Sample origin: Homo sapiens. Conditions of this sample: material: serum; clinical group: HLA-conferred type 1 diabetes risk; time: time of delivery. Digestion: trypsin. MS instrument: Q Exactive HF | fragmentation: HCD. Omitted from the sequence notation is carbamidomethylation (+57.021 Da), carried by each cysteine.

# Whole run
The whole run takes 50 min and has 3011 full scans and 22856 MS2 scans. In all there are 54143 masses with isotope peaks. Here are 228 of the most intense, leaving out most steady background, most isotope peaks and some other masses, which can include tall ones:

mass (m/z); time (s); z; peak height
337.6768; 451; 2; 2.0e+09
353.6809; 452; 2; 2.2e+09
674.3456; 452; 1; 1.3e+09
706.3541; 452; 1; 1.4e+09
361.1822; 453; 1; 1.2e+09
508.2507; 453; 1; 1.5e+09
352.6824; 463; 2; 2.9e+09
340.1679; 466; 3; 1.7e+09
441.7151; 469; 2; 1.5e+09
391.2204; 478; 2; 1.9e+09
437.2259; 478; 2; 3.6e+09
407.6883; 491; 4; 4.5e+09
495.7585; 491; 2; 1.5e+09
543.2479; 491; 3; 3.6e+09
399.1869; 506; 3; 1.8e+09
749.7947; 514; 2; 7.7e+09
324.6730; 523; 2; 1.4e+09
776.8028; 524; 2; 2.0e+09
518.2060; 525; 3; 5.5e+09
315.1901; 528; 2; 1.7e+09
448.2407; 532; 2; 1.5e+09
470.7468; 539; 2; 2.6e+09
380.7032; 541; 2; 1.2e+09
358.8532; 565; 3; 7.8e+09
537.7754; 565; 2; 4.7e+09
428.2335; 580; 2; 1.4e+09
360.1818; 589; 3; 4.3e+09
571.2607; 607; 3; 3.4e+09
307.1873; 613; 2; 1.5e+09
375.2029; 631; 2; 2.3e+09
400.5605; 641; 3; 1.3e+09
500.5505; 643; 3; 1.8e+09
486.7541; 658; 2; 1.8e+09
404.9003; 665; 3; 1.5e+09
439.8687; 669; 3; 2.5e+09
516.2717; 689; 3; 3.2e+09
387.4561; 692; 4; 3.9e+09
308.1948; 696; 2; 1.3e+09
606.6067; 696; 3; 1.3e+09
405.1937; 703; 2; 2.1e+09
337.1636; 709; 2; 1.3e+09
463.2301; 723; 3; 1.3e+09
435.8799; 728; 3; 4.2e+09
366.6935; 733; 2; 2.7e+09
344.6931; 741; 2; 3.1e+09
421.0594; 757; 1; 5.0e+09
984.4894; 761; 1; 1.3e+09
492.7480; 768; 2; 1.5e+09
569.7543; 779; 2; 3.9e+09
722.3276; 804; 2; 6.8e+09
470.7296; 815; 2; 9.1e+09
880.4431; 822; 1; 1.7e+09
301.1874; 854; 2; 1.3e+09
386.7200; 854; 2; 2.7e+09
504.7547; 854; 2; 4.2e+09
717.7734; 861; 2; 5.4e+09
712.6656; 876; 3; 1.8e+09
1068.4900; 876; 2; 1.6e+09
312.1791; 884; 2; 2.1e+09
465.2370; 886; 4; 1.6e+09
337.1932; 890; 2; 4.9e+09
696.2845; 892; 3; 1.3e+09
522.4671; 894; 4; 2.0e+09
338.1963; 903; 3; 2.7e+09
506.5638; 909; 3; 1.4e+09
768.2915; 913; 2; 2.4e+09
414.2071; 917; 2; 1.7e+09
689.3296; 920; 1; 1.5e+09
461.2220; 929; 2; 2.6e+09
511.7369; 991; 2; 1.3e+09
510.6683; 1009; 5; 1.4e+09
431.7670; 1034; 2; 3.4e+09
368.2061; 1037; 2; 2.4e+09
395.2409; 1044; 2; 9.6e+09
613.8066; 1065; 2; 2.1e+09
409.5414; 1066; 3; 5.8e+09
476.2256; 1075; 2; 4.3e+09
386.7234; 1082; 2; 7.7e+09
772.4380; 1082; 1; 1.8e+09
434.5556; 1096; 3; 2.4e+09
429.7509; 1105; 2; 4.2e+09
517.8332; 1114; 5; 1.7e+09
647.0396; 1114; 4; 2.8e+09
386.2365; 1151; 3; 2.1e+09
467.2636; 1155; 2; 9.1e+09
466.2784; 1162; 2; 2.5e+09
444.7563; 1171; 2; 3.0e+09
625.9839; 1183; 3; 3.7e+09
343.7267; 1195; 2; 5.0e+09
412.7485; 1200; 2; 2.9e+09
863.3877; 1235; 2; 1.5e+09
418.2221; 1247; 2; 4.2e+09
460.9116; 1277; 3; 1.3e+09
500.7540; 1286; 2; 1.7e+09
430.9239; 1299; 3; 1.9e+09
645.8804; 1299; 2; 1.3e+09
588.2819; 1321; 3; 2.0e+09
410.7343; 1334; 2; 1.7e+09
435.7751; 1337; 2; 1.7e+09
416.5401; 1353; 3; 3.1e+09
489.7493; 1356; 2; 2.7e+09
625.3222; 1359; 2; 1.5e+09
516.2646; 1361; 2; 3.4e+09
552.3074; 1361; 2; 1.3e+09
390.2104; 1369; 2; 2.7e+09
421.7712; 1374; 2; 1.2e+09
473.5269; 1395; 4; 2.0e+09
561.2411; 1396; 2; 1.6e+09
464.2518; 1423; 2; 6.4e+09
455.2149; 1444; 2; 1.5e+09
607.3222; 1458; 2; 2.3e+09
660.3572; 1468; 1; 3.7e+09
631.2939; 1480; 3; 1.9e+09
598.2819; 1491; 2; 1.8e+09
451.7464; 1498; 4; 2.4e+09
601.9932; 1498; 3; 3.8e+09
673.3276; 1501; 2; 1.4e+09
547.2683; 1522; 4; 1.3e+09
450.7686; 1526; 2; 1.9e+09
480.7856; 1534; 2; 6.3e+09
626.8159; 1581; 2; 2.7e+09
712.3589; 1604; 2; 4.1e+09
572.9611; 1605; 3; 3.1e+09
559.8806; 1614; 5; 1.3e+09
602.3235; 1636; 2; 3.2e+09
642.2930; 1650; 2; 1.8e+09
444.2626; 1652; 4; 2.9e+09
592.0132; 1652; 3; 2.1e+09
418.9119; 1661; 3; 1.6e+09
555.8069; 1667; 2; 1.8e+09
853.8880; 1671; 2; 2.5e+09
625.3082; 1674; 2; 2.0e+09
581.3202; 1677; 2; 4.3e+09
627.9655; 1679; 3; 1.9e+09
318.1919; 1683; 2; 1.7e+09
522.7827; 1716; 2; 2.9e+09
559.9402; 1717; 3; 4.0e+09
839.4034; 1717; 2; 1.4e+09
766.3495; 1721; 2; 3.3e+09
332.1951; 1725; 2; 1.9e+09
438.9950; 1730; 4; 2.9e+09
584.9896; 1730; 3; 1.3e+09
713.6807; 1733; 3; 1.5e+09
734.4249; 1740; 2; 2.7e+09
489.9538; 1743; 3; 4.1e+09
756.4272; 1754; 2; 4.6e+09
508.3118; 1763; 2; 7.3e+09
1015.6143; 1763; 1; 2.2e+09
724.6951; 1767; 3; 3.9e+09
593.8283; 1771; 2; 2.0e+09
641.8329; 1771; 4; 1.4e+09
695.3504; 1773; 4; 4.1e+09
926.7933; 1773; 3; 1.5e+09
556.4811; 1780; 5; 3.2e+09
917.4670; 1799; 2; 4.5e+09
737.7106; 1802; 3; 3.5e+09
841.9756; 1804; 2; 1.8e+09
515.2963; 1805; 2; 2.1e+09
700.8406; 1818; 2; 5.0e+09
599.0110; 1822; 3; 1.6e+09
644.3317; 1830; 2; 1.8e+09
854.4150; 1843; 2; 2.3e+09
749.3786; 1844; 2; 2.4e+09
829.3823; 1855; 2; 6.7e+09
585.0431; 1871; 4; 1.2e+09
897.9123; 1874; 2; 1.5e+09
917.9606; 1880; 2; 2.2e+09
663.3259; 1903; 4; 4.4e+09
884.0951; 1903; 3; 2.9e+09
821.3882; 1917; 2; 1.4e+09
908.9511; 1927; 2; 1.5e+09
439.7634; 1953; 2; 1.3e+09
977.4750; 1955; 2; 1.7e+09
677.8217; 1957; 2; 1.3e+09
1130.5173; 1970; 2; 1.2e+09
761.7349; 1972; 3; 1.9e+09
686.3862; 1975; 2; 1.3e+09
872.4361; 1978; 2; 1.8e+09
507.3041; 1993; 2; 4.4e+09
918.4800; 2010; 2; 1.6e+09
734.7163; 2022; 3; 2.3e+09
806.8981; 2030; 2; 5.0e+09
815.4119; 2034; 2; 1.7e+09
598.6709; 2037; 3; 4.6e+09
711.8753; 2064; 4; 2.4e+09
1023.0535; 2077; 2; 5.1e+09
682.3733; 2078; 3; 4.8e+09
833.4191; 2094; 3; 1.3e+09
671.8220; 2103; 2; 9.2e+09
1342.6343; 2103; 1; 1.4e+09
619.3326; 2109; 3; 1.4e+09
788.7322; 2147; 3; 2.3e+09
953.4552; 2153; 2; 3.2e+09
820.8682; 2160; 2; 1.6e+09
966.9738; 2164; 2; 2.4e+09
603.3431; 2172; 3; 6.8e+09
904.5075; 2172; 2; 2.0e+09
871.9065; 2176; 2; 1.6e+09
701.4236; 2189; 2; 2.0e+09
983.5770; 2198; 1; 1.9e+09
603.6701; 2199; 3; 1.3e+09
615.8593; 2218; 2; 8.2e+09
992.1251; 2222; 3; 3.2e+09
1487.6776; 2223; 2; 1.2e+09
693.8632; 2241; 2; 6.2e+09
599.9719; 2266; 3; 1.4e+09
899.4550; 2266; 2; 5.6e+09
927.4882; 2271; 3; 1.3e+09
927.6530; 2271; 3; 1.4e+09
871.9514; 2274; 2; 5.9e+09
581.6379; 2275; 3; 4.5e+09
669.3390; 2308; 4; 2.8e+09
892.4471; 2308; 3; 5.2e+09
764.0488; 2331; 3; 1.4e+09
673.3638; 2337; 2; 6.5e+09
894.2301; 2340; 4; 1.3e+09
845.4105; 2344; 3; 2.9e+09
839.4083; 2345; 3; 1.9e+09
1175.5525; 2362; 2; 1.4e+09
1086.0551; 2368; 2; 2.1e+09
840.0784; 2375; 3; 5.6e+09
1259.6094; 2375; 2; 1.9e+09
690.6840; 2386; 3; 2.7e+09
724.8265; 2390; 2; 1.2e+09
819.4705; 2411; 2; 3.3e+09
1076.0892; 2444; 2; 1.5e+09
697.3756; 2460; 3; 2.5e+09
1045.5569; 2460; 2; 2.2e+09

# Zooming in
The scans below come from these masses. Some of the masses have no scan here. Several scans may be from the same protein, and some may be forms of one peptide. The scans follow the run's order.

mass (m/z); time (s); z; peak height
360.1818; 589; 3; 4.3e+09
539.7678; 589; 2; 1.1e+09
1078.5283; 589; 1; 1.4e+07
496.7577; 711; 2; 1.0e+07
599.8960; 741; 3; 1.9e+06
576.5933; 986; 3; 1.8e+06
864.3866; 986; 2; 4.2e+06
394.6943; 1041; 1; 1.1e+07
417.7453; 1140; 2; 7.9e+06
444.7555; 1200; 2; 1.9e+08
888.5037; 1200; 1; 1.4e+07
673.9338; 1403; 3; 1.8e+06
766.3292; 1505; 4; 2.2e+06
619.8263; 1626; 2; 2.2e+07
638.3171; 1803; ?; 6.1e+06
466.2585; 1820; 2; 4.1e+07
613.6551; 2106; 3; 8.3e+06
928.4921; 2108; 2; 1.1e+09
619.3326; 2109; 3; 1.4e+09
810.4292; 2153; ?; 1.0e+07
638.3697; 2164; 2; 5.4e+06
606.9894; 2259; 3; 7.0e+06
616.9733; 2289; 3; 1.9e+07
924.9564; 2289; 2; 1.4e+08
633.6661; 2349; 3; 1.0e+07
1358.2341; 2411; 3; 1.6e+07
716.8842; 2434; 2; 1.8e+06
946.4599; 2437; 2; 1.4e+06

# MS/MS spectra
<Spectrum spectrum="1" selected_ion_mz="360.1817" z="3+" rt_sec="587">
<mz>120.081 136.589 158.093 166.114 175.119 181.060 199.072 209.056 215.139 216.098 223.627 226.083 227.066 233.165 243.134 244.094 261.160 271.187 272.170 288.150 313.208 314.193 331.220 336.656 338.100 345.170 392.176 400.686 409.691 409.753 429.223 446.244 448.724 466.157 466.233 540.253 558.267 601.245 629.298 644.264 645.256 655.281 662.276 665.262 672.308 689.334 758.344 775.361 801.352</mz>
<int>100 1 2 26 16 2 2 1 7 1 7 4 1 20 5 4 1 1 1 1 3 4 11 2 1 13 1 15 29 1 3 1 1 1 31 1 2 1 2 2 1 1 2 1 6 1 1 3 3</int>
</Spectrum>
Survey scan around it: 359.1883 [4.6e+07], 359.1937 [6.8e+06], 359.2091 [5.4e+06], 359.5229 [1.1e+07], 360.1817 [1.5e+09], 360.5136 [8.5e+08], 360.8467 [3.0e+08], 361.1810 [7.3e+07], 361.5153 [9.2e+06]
ID: FLENEDRR [99%]
What each peak is: 120.081 = imm(F); 158.093 = y1-NH3; 166.114 = y2++; 175.119 = y1; 215.139 = internal-LE-CO; 216.098 = internal-EN-CO; 223.627 = y3++; 226.083 = internal-EN-H2O; 233.165 = a2; 243.134 = internal-LE; 244.094 = internal-EN; 261.160 = b2; 288.150 = y4++; 313.208 = y2-H2O; 314.193 = y2-NH3; 331.220 = y2; 336.656 = y5-NH3++; 345.170 = y5++; 400.686 = y6-H2O++; 409.691 = y6++; 429.223 = y3-NH3; 446.244 = y3; 466.233 = y7++; 558.267 = y4-NH3; 672.308 = y5-NH3; 689.334 = y5; 801.352 = y6-NH3

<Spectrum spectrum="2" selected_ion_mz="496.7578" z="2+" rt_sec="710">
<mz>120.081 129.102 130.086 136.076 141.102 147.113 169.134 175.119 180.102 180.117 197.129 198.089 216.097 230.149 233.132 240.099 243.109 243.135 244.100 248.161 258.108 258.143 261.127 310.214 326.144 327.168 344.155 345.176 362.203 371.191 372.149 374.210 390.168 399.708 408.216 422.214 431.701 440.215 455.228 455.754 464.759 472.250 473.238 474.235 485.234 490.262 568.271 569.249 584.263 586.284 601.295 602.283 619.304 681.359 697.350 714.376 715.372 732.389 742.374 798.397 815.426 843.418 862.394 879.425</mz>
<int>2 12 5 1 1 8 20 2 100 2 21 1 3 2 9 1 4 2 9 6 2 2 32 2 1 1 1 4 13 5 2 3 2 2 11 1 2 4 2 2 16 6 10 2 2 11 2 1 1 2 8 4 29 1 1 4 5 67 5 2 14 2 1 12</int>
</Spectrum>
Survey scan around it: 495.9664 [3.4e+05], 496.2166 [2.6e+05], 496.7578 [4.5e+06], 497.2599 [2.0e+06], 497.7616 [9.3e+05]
ID: LM[Oxidation]IEQNTK [99%]
What each peak is: 129.102 = y1-H2O; 130.086 = y1-NH3; 147.113 = y1; 197.129 = b2-CH4SO; 198.089 = internal-NT-H2O; 216.097 = internal-NT; 230.149 = y2-H2O; 233.132 = a2; 240.099 = internal-EQ-H2O; 243.109 = internal-QN; 243.135 = internal-IE; 248.161 = y2; 258.108 = internal-EQ; 261.127 = b2; 310.214 = b3-CH4SO; 326.144 = internal-QNT-H2O; 344.155 = internal-QNT; 345.176 = y3-NH3; 362.203 = y3; 371.191 = internal-IEQ; 372.149 = internal-EQN; 374.210 = b3; 390.168 = internal-M[Oxidation]IE; 408.216 = y7-CH4SO++; 431.701 = y7-NH3++; 440.215 = y7++; 464.759 = precursor-CH4SO++; 472.250 = y4-H2O; 473.238 = y4-NH3; 485.234 = internal-IEQN; 490.262 = y4; 601.295 = y5-H2O; 602.283 = y5-NH3; 619.304 = y5; 681.359 = b6-CH4SO; 714.376 = y6-H2O; 732.389 = y6; 815.426 = y7-CH4SO; 862.394 = y7-NH3; 879.425 = y7

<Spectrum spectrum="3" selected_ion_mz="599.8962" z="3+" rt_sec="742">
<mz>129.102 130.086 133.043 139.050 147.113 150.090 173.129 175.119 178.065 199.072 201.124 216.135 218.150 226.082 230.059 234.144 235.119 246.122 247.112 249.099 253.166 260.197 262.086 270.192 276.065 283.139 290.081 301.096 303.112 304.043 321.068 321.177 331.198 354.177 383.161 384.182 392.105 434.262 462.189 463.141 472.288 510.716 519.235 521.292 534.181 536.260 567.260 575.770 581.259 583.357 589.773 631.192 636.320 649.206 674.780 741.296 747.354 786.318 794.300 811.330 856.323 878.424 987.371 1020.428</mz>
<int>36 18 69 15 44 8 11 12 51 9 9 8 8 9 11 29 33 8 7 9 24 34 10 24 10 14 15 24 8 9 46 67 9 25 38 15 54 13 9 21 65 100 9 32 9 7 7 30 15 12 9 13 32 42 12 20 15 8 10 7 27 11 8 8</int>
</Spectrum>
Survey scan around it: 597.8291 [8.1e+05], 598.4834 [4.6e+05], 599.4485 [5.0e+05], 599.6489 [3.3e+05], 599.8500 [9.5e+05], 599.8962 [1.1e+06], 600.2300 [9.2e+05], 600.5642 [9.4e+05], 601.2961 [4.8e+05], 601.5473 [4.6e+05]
ID: QHNGVCDMDCNYER [90%]
What each peak is: 133.043 = imm(C(cam)); 175.119 = y1; 249.099 = b2-NH3; 519.235 = b5-NH3; 536.260 = b5; 581.259 = y4; 741.296 = y5; 794.300 = b7-NH3; 811.330 = b7; 856.323 = y6; 987.371 = y7

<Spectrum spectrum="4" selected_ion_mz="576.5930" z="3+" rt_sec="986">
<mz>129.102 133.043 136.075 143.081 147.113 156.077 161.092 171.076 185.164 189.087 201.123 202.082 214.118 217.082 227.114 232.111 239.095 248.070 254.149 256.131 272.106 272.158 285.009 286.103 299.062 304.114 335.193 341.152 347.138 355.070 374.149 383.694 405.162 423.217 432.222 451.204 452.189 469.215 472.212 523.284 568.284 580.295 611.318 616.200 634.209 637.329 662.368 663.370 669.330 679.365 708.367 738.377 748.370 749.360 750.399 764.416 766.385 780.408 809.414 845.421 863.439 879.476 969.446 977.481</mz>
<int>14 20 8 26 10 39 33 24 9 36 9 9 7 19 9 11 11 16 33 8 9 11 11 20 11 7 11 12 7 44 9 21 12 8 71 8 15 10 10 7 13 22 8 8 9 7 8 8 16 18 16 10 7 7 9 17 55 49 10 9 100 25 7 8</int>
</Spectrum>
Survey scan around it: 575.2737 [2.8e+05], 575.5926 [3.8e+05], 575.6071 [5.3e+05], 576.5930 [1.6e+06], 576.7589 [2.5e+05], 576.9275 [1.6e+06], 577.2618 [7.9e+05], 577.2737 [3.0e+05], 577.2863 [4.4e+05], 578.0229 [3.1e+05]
ID: STDTSCVNPPTVQNAH [99%]
What each peak is: 133.043 = imm(C(cam)); 156.077 = y1; 161.092 = a2; 171.076 = b2-H2O; 189.087 = b2; 201.123 = internal-TV; 214.118 = internal-VN; 217.082 = internal-TD; 227.114 = y2; 248.070 = internal-SC; 286.103 = b3-H2O; 304.114 = b3; 347.138 = internal-SCV; 374.149 = internal-CVN; 383.694 = y7++; 405.162 = b4; 423.217 = y8-H2O++; 432.222 = y8++; 451.204 = y4-H2O; 452.189 = y4-NH3; 469.215 = y4; 523.284 = internal-PPTVQ; 568.284 = y5; 611.318 = internal-PTVQNA; 634.209 = b6-H2O; 637.329 = internal-PPTVQN; 669.330 = y6; 748.370 = y7-H2O; 749.360 = y7-NH3; 766.385 = y7; 845.421 = y8-H2O; 863.439 = y8; 977.481 = y9

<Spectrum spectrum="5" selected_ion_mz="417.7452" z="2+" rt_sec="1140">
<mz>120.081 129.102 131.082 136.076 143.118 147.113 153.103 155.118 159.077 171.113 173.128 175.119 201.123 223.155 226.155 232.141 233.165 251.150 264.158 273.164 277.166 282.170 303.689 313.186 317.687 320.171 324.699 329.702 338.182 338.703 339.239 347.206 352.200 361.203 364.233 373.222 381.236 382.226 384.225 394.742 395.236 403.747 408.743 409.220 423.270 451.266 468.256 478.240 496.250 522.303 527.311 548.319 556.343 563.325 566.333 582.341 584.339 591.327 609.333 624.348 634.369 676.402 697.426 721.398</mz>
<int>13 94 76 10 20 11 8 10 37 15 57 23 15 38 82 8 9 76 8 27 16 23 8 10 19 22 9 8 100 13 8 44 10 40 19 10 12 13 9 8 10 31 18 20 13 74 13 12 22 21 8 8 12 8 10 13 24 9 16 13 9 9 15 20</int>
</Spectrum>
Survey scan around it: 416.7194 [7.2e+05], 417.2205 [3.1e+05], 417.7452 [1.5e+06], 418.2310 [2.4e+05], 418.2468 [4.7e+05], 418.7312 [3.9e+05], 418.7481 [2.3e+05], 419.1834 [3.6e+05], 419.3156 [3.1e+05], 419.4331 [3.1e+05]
ID: unknown

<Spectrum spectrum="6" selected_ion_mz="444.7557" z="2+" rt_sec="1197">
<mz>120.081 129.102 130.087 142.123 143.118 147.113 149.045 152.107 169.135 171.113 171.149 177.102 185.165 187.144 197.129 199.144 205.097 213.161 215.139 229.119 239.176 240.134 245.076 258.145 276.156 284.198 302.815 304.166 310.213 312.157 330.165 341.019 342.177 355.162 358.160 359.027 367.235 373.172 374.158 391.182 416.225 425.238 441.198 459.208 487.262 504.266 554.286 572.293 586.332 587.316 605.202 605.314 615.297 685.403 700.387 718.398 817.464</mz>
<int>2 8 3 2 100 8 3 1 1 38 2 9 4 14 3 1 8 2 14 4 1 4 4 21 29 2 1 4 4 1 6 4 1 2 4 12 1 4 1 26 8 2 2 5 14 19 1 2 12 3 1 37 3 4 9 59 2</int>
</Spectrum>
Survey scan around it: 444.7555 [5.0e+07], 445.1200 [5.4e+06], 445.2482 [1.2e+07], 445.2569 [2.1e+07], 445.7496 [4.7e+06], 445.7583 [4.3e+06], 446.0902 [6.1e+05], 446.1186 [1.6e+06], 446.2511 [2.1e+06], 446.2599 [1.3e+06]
ID: AVLTIDEK [99%]
What each peak is: 129.102 = y1-H2O; 130.087 = y1-NH3; 143.118 = a2; 147.113 = y1; 171.113 = b2; 185.165 = internal-VL-CO; 187.144 = internal-LT-CO; 197.129 = internal-LT-H2O; 213.161 = internal-VL; 215.139 = internal-LT; 229.119 = internal-ID; 245.076 = internal-DE; 258.145 = y2-H2O; 276.156 = y2; 284.198 = b3; 312.157 = internal-TID-H2O; 330.165 = internal-TID; 358.160 = internal-IDE; 367.235 = b4-H2O; 373.172 = y3-H2O; 374.158 = y3-NH3; 391.182 = y3; 459.208 = internal-TIDE; 504.266 = y4; 605.314 = y5; 700.387 = y6-H2O; 718.398 = y6; 817.464 = y7

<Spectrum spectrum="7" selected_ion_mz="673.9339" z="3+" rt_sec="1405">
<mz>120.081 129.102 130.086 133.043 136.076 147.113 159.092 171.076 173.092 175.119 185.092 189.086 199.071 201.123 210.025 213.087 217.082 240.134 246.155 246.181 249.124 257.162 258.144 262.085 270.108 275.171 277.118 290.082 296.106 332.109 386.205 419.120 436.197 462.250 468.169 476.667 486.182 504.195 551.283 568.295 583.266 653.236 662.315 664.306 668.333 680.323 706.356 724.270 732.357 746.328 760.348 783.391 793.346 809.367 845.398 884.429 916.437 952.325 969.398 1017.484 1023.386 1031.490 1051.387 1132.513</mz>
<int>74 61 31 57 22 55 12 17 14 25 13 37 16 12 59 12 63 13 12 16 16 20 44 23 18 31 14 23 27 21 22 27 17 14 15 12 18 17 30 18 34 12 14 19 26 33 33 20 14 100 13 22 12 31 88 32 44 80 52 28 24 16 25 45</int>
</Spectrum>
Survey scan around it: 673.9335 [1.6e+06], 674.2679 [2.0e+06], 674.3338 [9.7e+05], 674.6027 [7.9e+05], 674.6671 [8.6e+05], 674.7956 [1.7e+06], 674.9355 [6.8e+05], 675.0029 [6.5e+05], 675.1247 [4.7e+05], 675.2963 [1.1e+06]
ID: CYFHDGDGVCEEFEQK [90%]
What each peak is: 120.081 = imm(F); 129.102 = y1-H2O; 130.086 = y1-NH3; 133.043 = a1; 136.076 = imm(Y); 147.113 = y1; 257.162 = y2-H2O; 258.144 = y2-NH3; 275.171 = y2; 296.106 = a2; 386.205 = y3-H2O; 419.120 = internal-CEE; 476.667 = b8++; 551.283 = y4; 662.315 = y5-H2O; 680.323 = y5; 809.367 = y6; 952.325 = b8; 969.398 = y7; 1051.387 = b9

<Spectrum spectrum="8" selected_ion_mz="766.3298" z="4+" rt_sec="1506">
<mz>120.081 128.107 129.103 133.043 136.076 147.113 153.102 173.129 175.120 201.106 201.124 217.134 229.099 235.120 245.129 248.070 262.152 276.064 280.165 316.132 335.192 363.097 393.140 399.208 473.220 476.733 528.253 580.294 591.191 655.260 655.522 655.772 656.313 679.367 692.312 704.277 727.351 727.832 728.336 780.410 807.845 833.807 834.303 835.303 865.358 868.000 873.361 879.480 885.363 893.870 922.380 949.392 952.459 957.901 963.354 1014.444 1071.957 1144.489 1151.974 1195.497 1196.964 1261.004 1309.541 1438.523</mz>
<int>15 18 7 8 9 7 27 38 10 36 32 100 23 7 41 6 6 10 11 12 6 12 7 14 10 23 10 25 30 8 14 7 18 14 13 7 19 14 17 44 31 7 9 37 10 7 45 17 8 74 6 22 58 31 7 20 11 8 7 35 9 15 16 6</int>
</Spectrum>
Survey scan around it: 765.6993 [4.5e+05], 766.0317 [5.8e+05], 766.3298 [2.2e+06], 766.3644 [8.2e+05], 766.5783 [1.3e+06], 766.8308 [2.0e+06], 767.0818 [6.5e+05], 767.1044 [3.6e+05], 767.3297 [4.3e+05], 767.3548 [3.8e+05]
ID: VTPFPMSCDLQGDCACRDPQAQEHSR [99%]
What each peak is: 120.081 = imm(F); 133.043 = imm(C(cam)); 173.129 = a2; 175.120 = y1; 201.106 = internal-PM-CO; 201.124 = b2; 229.099 = internal-PM; 245.129 = y2-NH3; 248.070 = internal-SC; 262.152 = y2; 276.064 = internal-CD; 280.165 = b3-H2O; 316.132 = internal-PMS; 363.097 = internal-SCD; 399.208 = y3; 473.220 = internal-PFPM; 476.733 = y8++; 528.253 = y4; 591.191 = internal-PMSCD; 656.313 = y5; 692.312 = y11++; 704.277 = internal-PMSCDL; 727.351 = y6; 727.832 = y12++; 728.336 = y12++ isotope; 807.845 = y13++; 865.358 = y14++; 873.361 = y22+++; 885.363 = y15-NH3++; 893.870 = y15++; 922.380 = y23+++; 949.392 = y16-NH3++; 952.459 = y8; 957.901 = y16++; 1014.444 = y17++; 1071.957 = y18++; 1151.974 = y19++; 1195.497 = y20++; 1261.004 = y21++; 1309.541 = y22++

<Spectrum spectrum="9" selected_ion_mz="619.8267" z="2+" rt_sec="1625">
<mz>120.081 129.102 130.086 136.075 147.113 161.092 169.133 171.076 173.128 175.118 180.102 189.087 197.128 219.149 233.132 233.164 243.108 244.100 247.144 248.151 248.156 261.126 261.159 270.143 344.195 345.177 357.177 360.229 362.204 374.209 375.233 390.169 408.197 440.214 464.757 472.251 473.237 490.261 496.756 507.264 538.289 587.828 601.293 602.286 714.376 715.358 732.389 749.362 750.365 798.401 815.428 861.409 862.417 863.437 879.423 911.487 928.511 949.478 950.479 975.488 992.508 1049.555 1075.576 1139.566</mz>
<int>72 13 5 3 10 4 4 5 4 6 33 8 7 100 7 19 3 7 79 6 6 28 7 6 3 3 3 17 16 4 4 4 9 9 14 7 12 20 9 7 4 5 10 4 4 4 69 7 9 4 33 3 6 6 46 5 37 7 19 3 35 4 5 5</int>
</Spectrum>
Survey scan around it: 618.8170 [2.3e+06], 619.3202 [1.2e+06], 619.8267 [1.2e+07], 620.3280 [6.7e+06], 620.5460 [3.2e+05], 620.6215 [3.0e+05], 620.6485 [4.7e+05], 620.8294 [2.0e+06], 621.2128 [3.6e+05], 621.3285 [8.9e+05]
Compared with scan 2, this peptide measures about 246.14 Da heavier. The peaks in common include that scan's y1, y3, y4, y6, y7 and y7++. Moved by the same mass: that scan's b2 to 507.264 (b4 here).
ID: VFLM[Oxidation]IEQNTK [99%]
What each peak is: 120.081 = imm(F); 129.102 = y1-H2O; 130.086 = y1-NH3; 147.113 = y1; 219.149 = a2; 233.132 = internal-LM[Oxidation]-CO; 233.164 = internal-FL-CO; 243.108 = internal-QN; 247.144 = b2; 261.126 = internal-LM[Oxidation]; 261.159 = internal-FL; 344.195 = y3-H2O; 345.177 = y3-NH3; 360.229 = b3; 362.204 = y3; 374.209 = internal-LM[Oxidation]I; 390.169 = internal-M[Oxidation]IE; 408.197 = internal-FLM[Oxidation]; 440.214 = y7++; 464.757 = y8-CH4SO++; 472.251 = y4-H2O; 473.237 = y4-NH3; 490.261 = y4; 496.756 = y8++; 507.264 = b4; 587.828 = precursor-CH4SO++; 601.293 = y5-H2O; 714.376 = y6-H2O; 715.358 = y6-NH3; 732.389 = y6; 815.428 = y7-CH4SO; 861.409 = y7-H2O; 879.423 = y7; 928.511 = y8-CH4SO; 975.488 = y8-NH3; 992.508 = y8; 1075.576 = y9-CH4SO; 1139.566 = y9

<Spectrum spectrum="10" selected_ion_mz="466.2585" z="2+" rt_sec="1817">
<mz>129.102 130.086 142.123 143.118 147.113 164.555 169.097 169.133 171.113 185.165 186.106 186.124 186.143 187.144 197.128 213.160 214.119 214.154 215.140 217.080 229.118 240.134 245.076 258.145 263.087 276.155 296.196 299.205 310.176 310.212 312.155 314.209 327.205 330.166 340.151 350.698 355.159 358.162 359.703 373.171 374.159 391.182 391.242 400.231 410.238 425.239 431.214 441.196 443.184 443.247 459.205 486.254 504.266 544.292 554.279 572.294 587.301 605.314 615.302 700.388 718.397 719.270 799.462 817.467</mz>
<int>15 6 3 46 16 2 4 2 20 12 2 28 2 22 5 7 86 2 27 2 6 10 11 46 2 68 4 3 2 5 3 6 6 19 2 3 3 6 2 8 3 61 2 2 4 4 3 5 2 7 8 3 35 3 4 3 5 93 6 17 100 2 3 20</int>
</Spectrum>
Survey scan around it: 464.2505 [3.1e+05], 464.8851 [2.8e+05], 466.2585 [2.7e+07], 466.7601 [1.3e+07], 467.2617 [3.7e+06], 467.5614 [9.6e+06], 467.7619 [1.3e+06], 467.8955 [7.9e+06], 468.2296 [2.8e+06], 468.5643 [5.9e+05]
Compared with scan 6, this peptide measures about 43.01 Da heavier. The peaks in common include scan 6's y1, y2, y3, y4, y5, y6 and y7. Moved by the same mass: that scan's b2 to 214.119, b3 to 327.205.
ID: [Carbamyl]-AVLTIDEK [90%]
What each peak is: 129.102 = y1-H2O; 130.086 = y1-NH3; 147.113 = y1; 185.165 = internal-VL-CO; 186.124 = a2; 187.144 = internal-LT-CO; 197.128 = internal-LT-H2O; 213.160 = internal-VL; 214.119 = b2; 215.140 = internal-LT; 217.080 = internal-DE-CO; 229.118 = internal-ID; 245.076 = internal-DE; 258.145 = y2-H2O; 276.155 = y2; 296.196 = internal-VLT-H2O; 299.205 = a3; 312.155 = internal-TID-H2O; 314.209 = internal-VLT; 327.205 = b3; 330.166 = internal-TID; 340.151 = internal-IDE-H2O; 350.698 = y6-H2O++; 358.162 = internal-IDE; 359.703 = y6++; 373.171 = y3-H2O; 374.159 = y3-NH3; 391.182 = y3; 400.231 = y7-H2O++; 410.238 = b4-H2O; 443.247 = internal-LTID; 459.205 = internal-TIDE; 486.254 = y4-H2O; 504.266 = y4; 587.301 = y5-H2O; 605.314 = y5; 700.388 = y6-H2O; 718.397 = y6; 799.462 = y7-H2O; 817.467 = y7

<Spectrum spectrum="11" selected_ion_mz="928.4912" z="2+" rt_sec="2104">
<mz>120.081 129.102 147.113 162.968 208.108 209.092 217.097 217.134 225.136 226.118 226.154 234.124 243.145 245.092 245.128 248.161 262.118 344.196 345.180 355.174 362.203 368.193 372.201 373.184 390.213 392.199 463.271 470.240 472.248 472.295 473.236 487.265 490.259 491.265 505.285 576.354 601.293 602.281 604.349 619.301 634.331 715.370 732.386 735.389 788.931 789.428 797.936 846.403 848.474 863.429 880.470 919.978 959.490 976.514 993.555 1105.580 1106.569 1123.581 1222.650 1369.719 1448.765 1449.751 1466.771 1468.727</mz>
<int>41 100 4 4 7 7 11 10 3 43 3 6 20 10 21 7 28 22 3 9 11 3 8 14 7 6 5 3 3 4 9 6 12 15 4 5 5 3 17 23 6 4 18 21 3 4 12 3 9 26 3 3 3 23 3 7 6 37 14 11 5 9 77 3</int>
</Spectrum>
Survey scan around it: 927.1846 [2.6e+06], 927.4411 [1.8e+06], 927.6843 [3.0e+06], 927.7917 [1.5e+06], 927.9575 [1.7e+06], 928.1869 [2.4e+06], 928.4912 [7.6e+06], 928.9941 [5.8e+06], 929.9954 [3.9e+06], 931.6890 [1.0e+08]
Against scan 9, the neutral mass is about 617.33 Da heavier. Recurring here: that scan's y1, y3, y4 and y6.
ID: FNKPFVFLMIEQNTK [99%]
What each peak is: 120.081 = imm(F); 129.102 = y1-H2O; 147.113 = y1; 217.134 = internal-PF-CO; 226.154 = internal-KP; 234.124 = a2; 243.145 = internal-NK; 245.092 = b2-NH3; 245.128 = internal-PF; 248.161 = y2; 262.118 = b2; 344.196 = y3-H2O; 345.180 = y3-NH3; 362.203 = y3; 372.201 = b3-H2O; 373.184 = b3-NH3; 390.213 = b3; 392.199 = internal-FLM; 470.240 = b4-NH3; 472.248 = y4-H2O; 472.295 = internal-KPFV; 473.236 = y4-NH3; 487.265 = b4; 490.259 = y4; 491.265 = internal-PFVF; 505.285 = internal-FLMI; 601.293 = y5-H2O; 602.281 = y5-NH3; 604.349 = internal-PFVFL; 619.301 = y5; 634.331 = b5; 732.386 = y6; 735.389 = internal-PFVFLM; 788.931 = y13-H2O++; 789.428 = y13-NH3++; 797.936 = y13++; 846.403 = y7-NH3; 863.429 = y7; 880.470 = b7; 919.978 = precursor-NH3++; 959.490 = y8-NH3; 976.514 = y8; 993.555 = b8; 1105.580 = y9-H2O; 1123.581 = y9; 1222.650 = y10; 1369.719 = y11; 1448.765 = y12-H2O; 1449.751 = y12-NH3; 1466.771 = y12

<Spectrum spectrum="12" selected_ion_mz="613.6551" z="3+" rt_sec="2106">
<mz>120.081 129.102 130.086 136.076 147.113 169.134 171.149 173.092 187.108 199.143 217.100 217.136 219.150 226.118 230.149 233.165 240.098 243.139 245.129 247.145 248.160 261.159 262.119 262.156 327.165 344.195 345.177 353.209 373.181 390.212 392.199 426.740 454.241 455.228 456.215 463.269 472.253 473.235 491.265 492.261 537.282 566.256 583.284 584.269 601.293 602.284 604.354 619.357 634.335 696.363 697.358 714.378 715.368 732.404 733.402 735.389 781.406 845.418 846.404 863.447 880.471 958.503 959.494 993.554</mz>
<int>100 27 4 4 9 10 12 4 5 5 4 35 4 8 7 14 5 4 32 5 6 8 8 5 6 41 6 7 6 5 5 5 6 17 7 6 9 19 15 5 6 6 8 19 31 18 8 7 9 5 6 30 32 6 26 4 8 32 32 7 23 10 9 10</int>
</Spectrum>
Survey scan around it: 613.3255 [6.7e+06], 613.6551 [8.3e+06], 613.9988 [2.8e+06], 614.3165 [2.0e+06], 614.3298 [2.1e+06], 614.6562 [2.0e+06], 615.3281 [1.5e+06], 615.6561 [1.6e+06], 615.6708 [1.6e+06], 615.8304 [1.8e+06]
Against scan 11, this peptide measures about 17.02 Da lighter. The peaks in common include scan 11's b2, b3, b5, b7, b8, y1 and y2. Moved by the same mass: scan 11's y3 to 345.177, y4 to 473.235, y5 to 602.284, y6 to 715.368, y7 to 846.404.
ID: FNKPFVFLMIEQN[Ammonia-loss]TK [70%]; else FNKPFVFLMIEQ[Ammonia-loss]NTK [5%]
What each peak is, taking the likeliest candidate: 120.081 = imm(F); 129.102 = y1-H2O; 130.086 = y1-NH3; 147.113 = y1; 173.092 = y3++; 217.136 = internal-PF-CO; 219.150 = internal-FV-CO; 230.149 = y2-H2O; 233.165 = internal-FL-CO; 245.129 = internal-PF; 247.145 = internal-FV; 248.160 = y2; 261.159 = internal-FL; 262.119 = b2; 327.165 = y3-H2O; 344.195 = internal-PFV; 345.177 = y3; 390.212 = b3; 392.199 = internal-FLM; 455.228 = y4-H2O; 473.235 = y4; 491.265 = internal-PFVF; 584.269 = y5-H2O; 602.284 = y5; 604.354 = internal-PFVFL; 634.335 = b5; 697.358 = y6-H2O; 715.368 = y6; 733.402 = b6; 735.389 = internal-PFVFLM; 846.404 = y7; 863.447 = b7-NH3; 880.471 = b7; 959.494 = y8; 993.554 = b8

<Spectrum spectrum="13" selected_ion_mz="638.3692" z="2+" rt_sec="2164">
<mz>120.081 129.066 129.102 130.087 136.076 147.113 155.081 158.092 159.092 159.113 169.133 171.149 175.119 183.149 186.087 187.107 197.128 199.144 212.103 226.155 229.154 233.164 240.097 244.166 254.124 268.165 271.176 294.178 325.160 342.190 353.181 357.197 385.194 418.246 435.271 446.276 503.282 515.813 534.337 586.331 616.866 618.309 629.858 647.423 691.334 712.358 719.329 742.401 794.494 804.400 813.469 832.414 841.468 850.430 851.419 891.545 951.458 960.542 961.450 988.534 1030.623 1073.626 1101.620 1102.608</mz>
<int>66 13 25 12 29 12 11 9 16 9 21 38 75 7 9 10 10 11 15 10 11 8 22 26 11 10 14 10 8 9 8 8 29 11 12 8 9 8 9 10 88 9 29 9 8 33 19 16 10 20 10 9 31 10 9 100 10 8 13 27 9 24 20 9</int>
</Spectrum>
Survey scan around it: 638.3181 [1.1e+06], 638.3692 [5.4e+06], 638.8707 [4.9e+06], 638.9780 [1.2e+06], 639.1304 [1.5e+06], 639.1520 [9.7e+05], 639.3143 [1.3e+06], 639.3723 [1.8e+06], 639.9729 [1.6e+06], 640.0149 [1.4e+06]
ID: [Carbamyl]-ANRPFLVFIR [65%]
What each peak is: 120.081 = imm(F); 158.092 = y1-NH3; 175.119 = y1; 271.176 = y2-NH3; 357.197 = a3; 385.194 = b3; 418.246 = y3-NH3; 435.271 = y3; 446.276 = y7++; 515.813 = y8-NH3++; 534.337 = y4; 629.858 = precursor-NH3++; 647.423 = y5; 742.401 = b6; 794.494 = y6; 813.469 = a7; 841.468 = b7; 891.545 = y7; 960.542 = a8; 988.534 = b8; 1030.623 = y8-NH3; 1073.626 = a9; 1101.620 = b9

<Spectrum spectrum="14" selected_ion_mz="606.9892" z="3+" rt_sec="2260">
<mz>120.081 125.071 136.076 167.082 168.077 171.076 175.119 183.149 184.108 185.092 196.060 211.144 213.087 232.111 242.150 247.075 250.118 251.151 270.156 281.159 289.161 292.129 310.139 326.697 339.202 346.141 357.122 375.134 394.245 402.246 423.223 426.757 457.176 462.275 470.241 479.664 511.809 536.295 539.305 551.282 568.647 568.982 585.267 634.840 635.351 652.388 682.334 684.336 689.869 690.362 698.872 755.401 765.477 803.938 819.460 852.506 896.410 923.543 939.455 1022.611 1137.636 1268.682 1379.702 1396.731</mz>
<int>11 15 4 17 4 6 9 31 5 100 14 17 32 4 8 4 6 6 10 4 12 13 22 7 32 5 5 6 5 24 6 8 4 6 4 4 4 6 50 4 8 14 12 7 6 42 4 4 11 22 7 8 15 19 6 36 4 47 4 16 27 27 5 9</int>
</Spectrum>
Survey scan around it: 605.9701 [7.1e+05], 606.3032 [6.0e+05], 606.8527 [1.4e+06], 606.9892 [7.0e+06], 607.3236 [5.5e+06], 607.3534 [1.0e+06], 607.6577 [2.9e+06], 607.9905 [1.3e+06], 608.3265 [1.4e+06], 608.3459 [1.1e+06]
ID: DPPLQMDVASILHLNR [99%]
What each peak is: 175.119 = y1; 183.149 = internal-PL-CO; 185.092 = a2; 211.144 = internal-PL; 213.087 = b2; 242.150 = internal-LQ; 247.075 = internal-MD; 251.151 = internal-LH; 270.156 = y4++; 289.161 = y2; 292.129 = b3-H2O; 310.139 = b3; 326.697 = y5++; 339.202 = internal-PLQ; 346.141 = internal-MDV; 375.134 = internal-QMD; 402.246 = y3; 423.223 = b4; 426.757 = y7++; 462.275 = y8++; 470.241 = internal-PLQM; 511.809 = y9++; 536.295 = y14+++; 539.305 = y4; 551.282 = b5; 568.647 = y15+++; 568.982 = y15+++ isotope; 585.267 = internal-PLQMD; 634.840 = y11++; 652.388 = y5; 684.336 = internal-PLQMDV; 689.869 = y12-H2O++; 690.362 = y12-NH3++; 698.872 = y12++; 765.477 = y6; 803.938 = y14++; 852.506 = y7; 896.410 = b8; 923.543 = y8; 1022.611 = y9; 1137.636 = y10; 1268.682 = y11; 1379.702 = y12-NH3; 1396.731 = y12

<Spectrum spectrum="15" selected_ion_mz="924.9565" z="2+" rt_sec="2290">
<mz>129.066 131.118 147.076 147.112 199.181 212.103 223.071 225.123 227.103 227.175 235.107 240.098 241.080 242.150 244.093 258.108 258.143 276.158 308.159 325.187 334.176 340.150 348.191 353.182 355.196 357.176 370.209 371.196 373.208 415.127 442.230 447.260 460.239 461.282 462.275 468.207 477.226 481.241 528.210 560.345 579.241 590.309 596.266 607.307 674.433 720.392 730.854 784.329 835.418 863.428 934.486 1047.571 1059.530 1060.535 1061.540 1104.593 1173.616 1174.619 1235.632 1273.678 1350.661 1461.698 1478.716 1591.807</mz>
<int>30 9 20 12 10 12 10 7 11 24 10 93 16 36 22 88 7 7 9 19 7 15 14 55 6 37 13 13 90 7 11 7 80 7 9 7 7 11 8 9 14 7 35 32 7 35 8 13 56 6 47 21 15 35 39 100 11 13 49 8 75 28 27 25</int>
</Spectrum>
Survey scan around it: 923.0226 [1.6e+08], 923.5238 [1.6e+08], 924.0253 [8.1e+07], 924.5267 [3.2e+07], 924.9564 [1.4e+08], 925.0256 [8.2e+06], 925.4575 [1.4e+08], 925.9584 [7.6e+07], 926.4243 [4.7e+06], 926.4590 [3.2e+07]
ID: EQLQDMGLVDLFSPEK [99%]
What each peak is: 147.112 = y1; 227.103 = internal-PE; 235.107 = internal-FS; 240.098 = b2-H2O; 241.080 = b2-NH3; 242.150 = internal-QL; 244.093 = internal-QD; 258.108 = b2; 258.143 = y2-H2O; 276.158 = y2; 348.191 = internal-LFS; 353.182 = b3-H2O; 355.196 = y3-H2O; 357.176 = internal-LQD; 370.209 = internal-QLQ; 371.196 = b3; 373.208 = y3; 442.230 = y4-H2O; 460.239 = y4; 481.241 = b4-H2O; 596.266 = b5-H2O; 607.307 = y5; 720.392 = y6; 730.854 = y13-H2O++; 784.329 = b7-H2O; 835.418 = y7; 934.486 = y8; 1047.571 = y9; 1104.593 = y10; 1235.632 = y11; 1350.661 = y12; 1461.698 = y13-NH3; 1478.716 = y13; 1591.807 = y14

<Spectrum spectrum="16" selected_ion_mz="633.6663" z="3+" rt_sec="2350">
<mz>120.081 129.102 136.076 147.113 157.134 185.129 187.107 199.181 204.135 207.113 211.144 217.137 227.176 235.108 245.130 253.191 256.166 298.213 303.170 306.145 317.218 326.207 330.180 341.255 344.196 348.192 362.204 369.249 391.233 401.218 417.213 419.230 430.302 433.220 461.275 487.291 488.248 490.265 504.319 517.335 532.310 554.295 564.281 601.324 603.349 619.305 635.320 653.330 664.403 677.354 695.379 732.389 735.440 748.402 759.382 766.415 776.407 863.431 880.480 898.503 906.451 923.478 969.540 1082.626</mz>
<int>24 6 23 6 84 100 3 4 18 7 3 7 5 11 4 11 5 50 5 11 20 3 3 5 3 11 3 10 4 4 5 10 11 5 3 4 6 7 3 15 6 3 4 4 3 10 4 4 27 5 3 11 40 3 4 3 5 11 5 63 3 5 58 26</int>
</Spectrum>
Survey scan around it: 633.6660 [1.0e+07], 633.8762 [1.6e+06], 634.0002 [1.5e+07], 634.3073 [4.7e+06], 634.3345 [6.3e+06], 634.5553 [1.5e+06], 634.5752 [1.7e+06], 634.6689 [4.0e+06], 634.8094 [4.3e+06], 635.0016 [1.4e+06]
ID: [Carbamyl]-FNKPFVFLMIEQNTK [40%]
What each peak is: 120.081 = imm(F); 129.102 = y1-H2O; 147.113 = y1; 344.196 = y3-H2O; 362.204 = y3; 433.220 = b3; 490.265 = y4; 619.305 = y5; 732.389 = y6; 759.382 = b6-NH3; 776.407 = b6; 863.431 = y7; 906.451 = b7-NH3; 923.478 = b7

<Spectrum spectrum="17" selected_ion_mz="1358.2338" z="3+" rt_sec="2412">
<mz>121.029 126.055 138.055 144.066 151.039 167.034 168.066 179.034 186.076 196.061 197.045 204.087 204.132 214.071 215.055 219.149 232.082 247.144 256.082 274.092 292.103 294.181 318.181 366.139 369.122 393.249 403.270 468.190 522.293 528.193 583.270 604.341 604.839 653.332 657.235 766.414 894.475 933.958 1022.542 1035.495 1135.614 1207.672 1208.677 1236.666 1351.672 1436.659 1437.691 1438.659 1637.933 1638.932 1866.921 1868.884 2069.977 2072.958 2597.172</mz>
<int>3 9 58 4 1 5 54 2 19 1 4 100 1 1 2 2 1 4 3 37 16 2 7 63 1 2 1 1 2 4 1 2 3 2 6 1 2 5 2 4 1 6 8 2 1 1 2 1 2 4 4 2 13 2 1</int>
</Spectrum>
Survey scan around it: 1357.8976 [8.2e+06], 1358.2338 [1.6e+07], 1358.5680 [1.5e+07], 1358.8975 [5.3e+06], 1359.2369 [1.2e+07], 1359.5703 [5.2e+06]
ID: LGACN[Glycan:HexNAc4Hex5NeuAc2]DTLQQLMEVFK selected as M+1 [90%]
What each peak is: 138.055 = HexNAc fragment; 144.066 = HexNAc fragment; 168.066 = HexNAc-2H2O; 186.076 = HexNAc-H2O; 204.087 = HexNAc; 219.149 = internal-VF-CO; 247.144 = internal-VF; 274.092 = NeuAc-H2O; 292.103 = NeuAc; 294.181 = y2; 366.139 = HexHexNAc; 393.249 = y3; 522.293 = y4; 528.193 = Hex2HexNAc; 653.332 = y5; 657.235 = HexHexNAcNeuAc; 766.414 = y6; 894.475 = y7; 933.958 = Y0++; 1022.542 = y8; 1035.495 = Y1++; 1135.614 = y9; 1236.666 = y10; 1866.921 = Y0; 2069.977 = Y1; 2597.172 = Y4

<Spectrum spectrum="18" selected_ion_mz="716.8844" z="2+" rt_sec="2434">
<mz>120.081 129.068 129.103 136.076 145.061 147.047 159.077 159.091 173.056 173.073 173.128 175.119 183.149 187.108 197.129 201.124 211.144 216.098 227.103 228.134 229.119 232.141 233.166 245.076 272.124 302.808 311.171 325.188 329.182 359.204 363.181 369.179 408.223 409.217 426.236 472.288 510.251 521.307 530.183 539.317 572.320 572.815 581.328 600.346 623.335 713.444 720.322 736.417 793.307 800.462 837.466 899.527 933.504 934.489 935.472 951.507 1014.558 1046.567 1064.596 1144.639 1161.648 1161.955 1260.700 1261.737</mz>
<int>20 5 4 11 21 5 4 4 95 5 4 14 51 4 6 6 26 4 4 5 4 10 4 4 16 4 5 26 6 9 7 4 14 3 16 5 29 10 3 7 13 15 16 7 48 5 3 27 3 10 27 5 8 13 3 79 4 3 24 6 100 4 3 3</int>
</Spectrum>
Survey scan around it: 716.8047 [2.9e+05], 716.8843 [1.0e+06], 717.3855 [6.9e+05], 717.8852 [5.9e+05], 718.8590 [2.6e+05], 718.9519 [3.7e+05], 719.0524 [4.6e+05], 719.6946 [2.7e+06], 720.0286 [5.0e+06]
ID: [Carbamyl]-EVPLNTIIFMGR [90%]
What each peak is: 120.081 = imm(F); 145.061 = a1; 173.056 = b1; 175.119 = y1; 183.149 = internal-PL-CO; 197.129 = internal-VP; 211.144 = internal-PL; 216.098 = internal-NT; 228.134 = internal-LN; 232.141 = y2; 272.124 = b2; 311.171 = internal-LNT-H2O; 325.188 = internal-PLN; 329.182 = internal-LNT; 363.181 = y3; 369.179 = b3; 426.236 = internal-PLNT; 510.251 = y4; 539.317 = internal-PLNTI; 572.320 = y10-H2O++; 572.815 = y10-NH3++; 581.328 = y10++; 623.335 = y5; 736.417 = y6; 837.466 = y7; 933.504 = y8-H2O; 934.489 = y8-NH3; 951.507 = y8; 1064.596 = y9; 1161.648 = y10

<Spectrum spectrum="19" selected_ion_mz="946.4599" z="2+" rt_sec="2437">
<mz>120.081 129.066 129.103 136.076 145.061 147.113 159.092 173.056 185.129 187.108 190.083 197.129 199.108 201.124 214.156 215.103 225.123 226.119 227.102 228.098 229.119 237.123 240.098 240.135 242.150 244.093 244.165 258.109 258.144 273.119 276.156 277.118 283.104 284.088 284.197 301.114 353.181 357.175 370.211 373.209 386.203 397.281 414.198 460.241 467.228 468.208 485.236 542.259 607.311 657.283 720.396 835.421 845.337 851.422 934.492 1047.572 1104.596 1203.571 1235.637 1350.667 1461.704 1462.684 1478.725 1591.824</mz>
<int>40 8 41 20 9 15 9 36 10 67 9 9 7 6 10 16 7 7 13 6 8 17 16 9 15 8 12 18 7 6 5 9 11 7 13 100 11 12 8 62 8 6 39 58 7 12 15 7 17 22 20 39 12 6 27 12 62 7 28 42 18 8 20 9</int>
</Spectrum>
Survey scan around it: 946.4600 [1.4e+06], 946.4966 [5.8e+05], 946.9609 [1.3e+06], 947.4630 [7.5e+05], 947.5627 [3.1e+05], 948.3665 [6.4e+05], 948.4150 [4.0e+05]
Compared with scan 15, the neutral mass is about 43.01 Da heavier. The peaks in common include that scan's y7, y8, y9, y10, y11, y12, y13 and y14. Shifted by that mass: that scan's b2 to 301.114, b3 to 414.198.
ID: [Carbamyl]-EQLQDMGLVDLFSPEK [90%]
What each peak is: 120.081 = imm(F); 129.103 = y1-H2O; 145.061 = a1; 147.113 = y1; 173.056 = b1; 187.108 = internal-VD-CO; 199.108 = internal-PE-CO; 201.124 = internal-DL-CO; 214.156 = internal-QL-CO; 215.103 = internal-VD; 227.102 = internal-PE; 229.119 = internal-DL; 242.150 = internal-QL; 244.093 = internal-QD; 258.144 = y2-H2O; 273.119 = a2; 276.156 = y2; 283.104 = b2-H2O; 284.088 = b2-NH3; 301.114 = b2; 357.175 = internal-LQD; 370.211 = internal-QLQ; 373.209 = y3; 386.203 = a3; 414.198 = b3; 460.241 = y4; 485.236 = internal-QLQD; 542.259 = b4; 607.311 = y5; 657.283 = b5; 720.396 = y6; 835.421 = y7; 851.422 = y15-H2O++; 934.492 = y8; 1047.572 = y9; 1104.596 = y10; 1235.637 = y11; 1350.667 = y12; 1461.704 = y13-NH3; 1478.725 = y13; 1591.824 = y14

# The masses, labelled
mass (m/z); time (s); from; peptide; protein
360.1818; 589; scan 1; FLENEDRR; SERPINA1
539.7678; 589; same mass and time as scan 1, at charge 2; FLENEDRR; SERPINA1
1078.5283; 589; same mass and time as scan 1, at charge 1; FLENEDRR; SERPINA1
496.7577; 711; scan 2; LM[Oxidation]IEQNTK; SERPINA1
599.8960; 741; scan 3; QHNGVCDMDCNYER; PAPPA
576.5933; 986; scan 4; STDTSCVNPPTVQNAH; CFHR1
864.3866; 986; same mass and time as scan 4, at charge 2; STDTSCVNPPTVQNAH; CFHR1
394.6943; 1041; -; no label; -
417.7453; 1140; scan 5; no label; -
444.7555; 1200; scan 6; AVLTIDEK; SERPINA1 (or a close relative)
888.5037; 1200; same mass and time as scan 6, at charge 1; AVLTIDEK; SERPINA1 (or a close relative)
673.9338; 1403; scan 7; CYFHDGDGVCEEFEQK; PAPPA
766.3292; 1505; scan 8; VTPFPMSCDLQGDCACRDPQAQEHSR; PAPPA
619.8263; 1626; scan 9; VFLM[Oxidation]IEQNTK; SERPINA1
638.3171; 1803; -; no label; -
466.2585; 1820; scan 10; [Carbamyl]-AVLTIDEK; SERPINA1 (or a close relative)
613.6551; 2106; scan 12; FNKPFVFLMIEQN[Ammonia-loss]TK (uncertain); SERPINA1, if the peptide is right
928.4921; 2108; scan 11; FNKPFVFLMIEQNTK; SERPINA1
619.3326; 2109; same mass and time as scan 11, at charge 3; FNKPFVFLMIEQNTK; SERPINA1
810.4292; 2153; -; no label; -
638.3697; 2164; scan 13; [Carbamyl]-ANRPFLVFIR (uncertain); SERPINC1, if the peptide is right
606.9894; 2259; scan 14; DPPLQMDVASILHLNR; PAPPA
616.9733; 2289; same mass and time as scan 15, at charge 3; EQLQDMGLVDLFSPEK; SERPINC1
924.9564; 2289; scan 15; EQLQDMGLVDLFSPEK; SERPINC1
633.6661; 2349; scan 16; [Carbamyl]-FNKPFVFLMIEQNTK (only a guess); SERPINA1, if the peptide is right
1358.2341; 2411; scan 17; LGACN[Glycan:HexNAc4Hex5NeuAc2]DTLQQLMEVFK selected as M+1; SERPINC1
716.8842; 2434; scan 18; [Carbamyl]-EVPLNTIIFMGR; SERPINC1
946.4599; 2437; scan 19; [Carbamyl]-EQLQDMGLVDLFSPEK; SERPINC1

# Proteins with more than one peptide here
- Scans 1, 2, 6, 9, 10 and 11: 5 peptides of Alpha-1-antitrypsin (SERPINA1, P01009). These scans cover residues 299-306, 360-367 and 390-404 of its 418 residues. 1 of the peptides could also come from a close relative. Scans 12 and 16 may belong here too.
- Scans 3, 7, 8 and 14: 4 peptides of Pappalysin-1 (PAPPA, Q13219). These scans cover residues 452-465, 891-906, 990-1005 and 1593-1618 of its 1627 residues.
- Scans 15, 17, 18 and 19: 3 peptides of Antithrombin-III (SERPINC1, P01008). These scans cover residues 124-139, 365-380 and 446-457 of its 464 residues. Scan 13 may belong here too.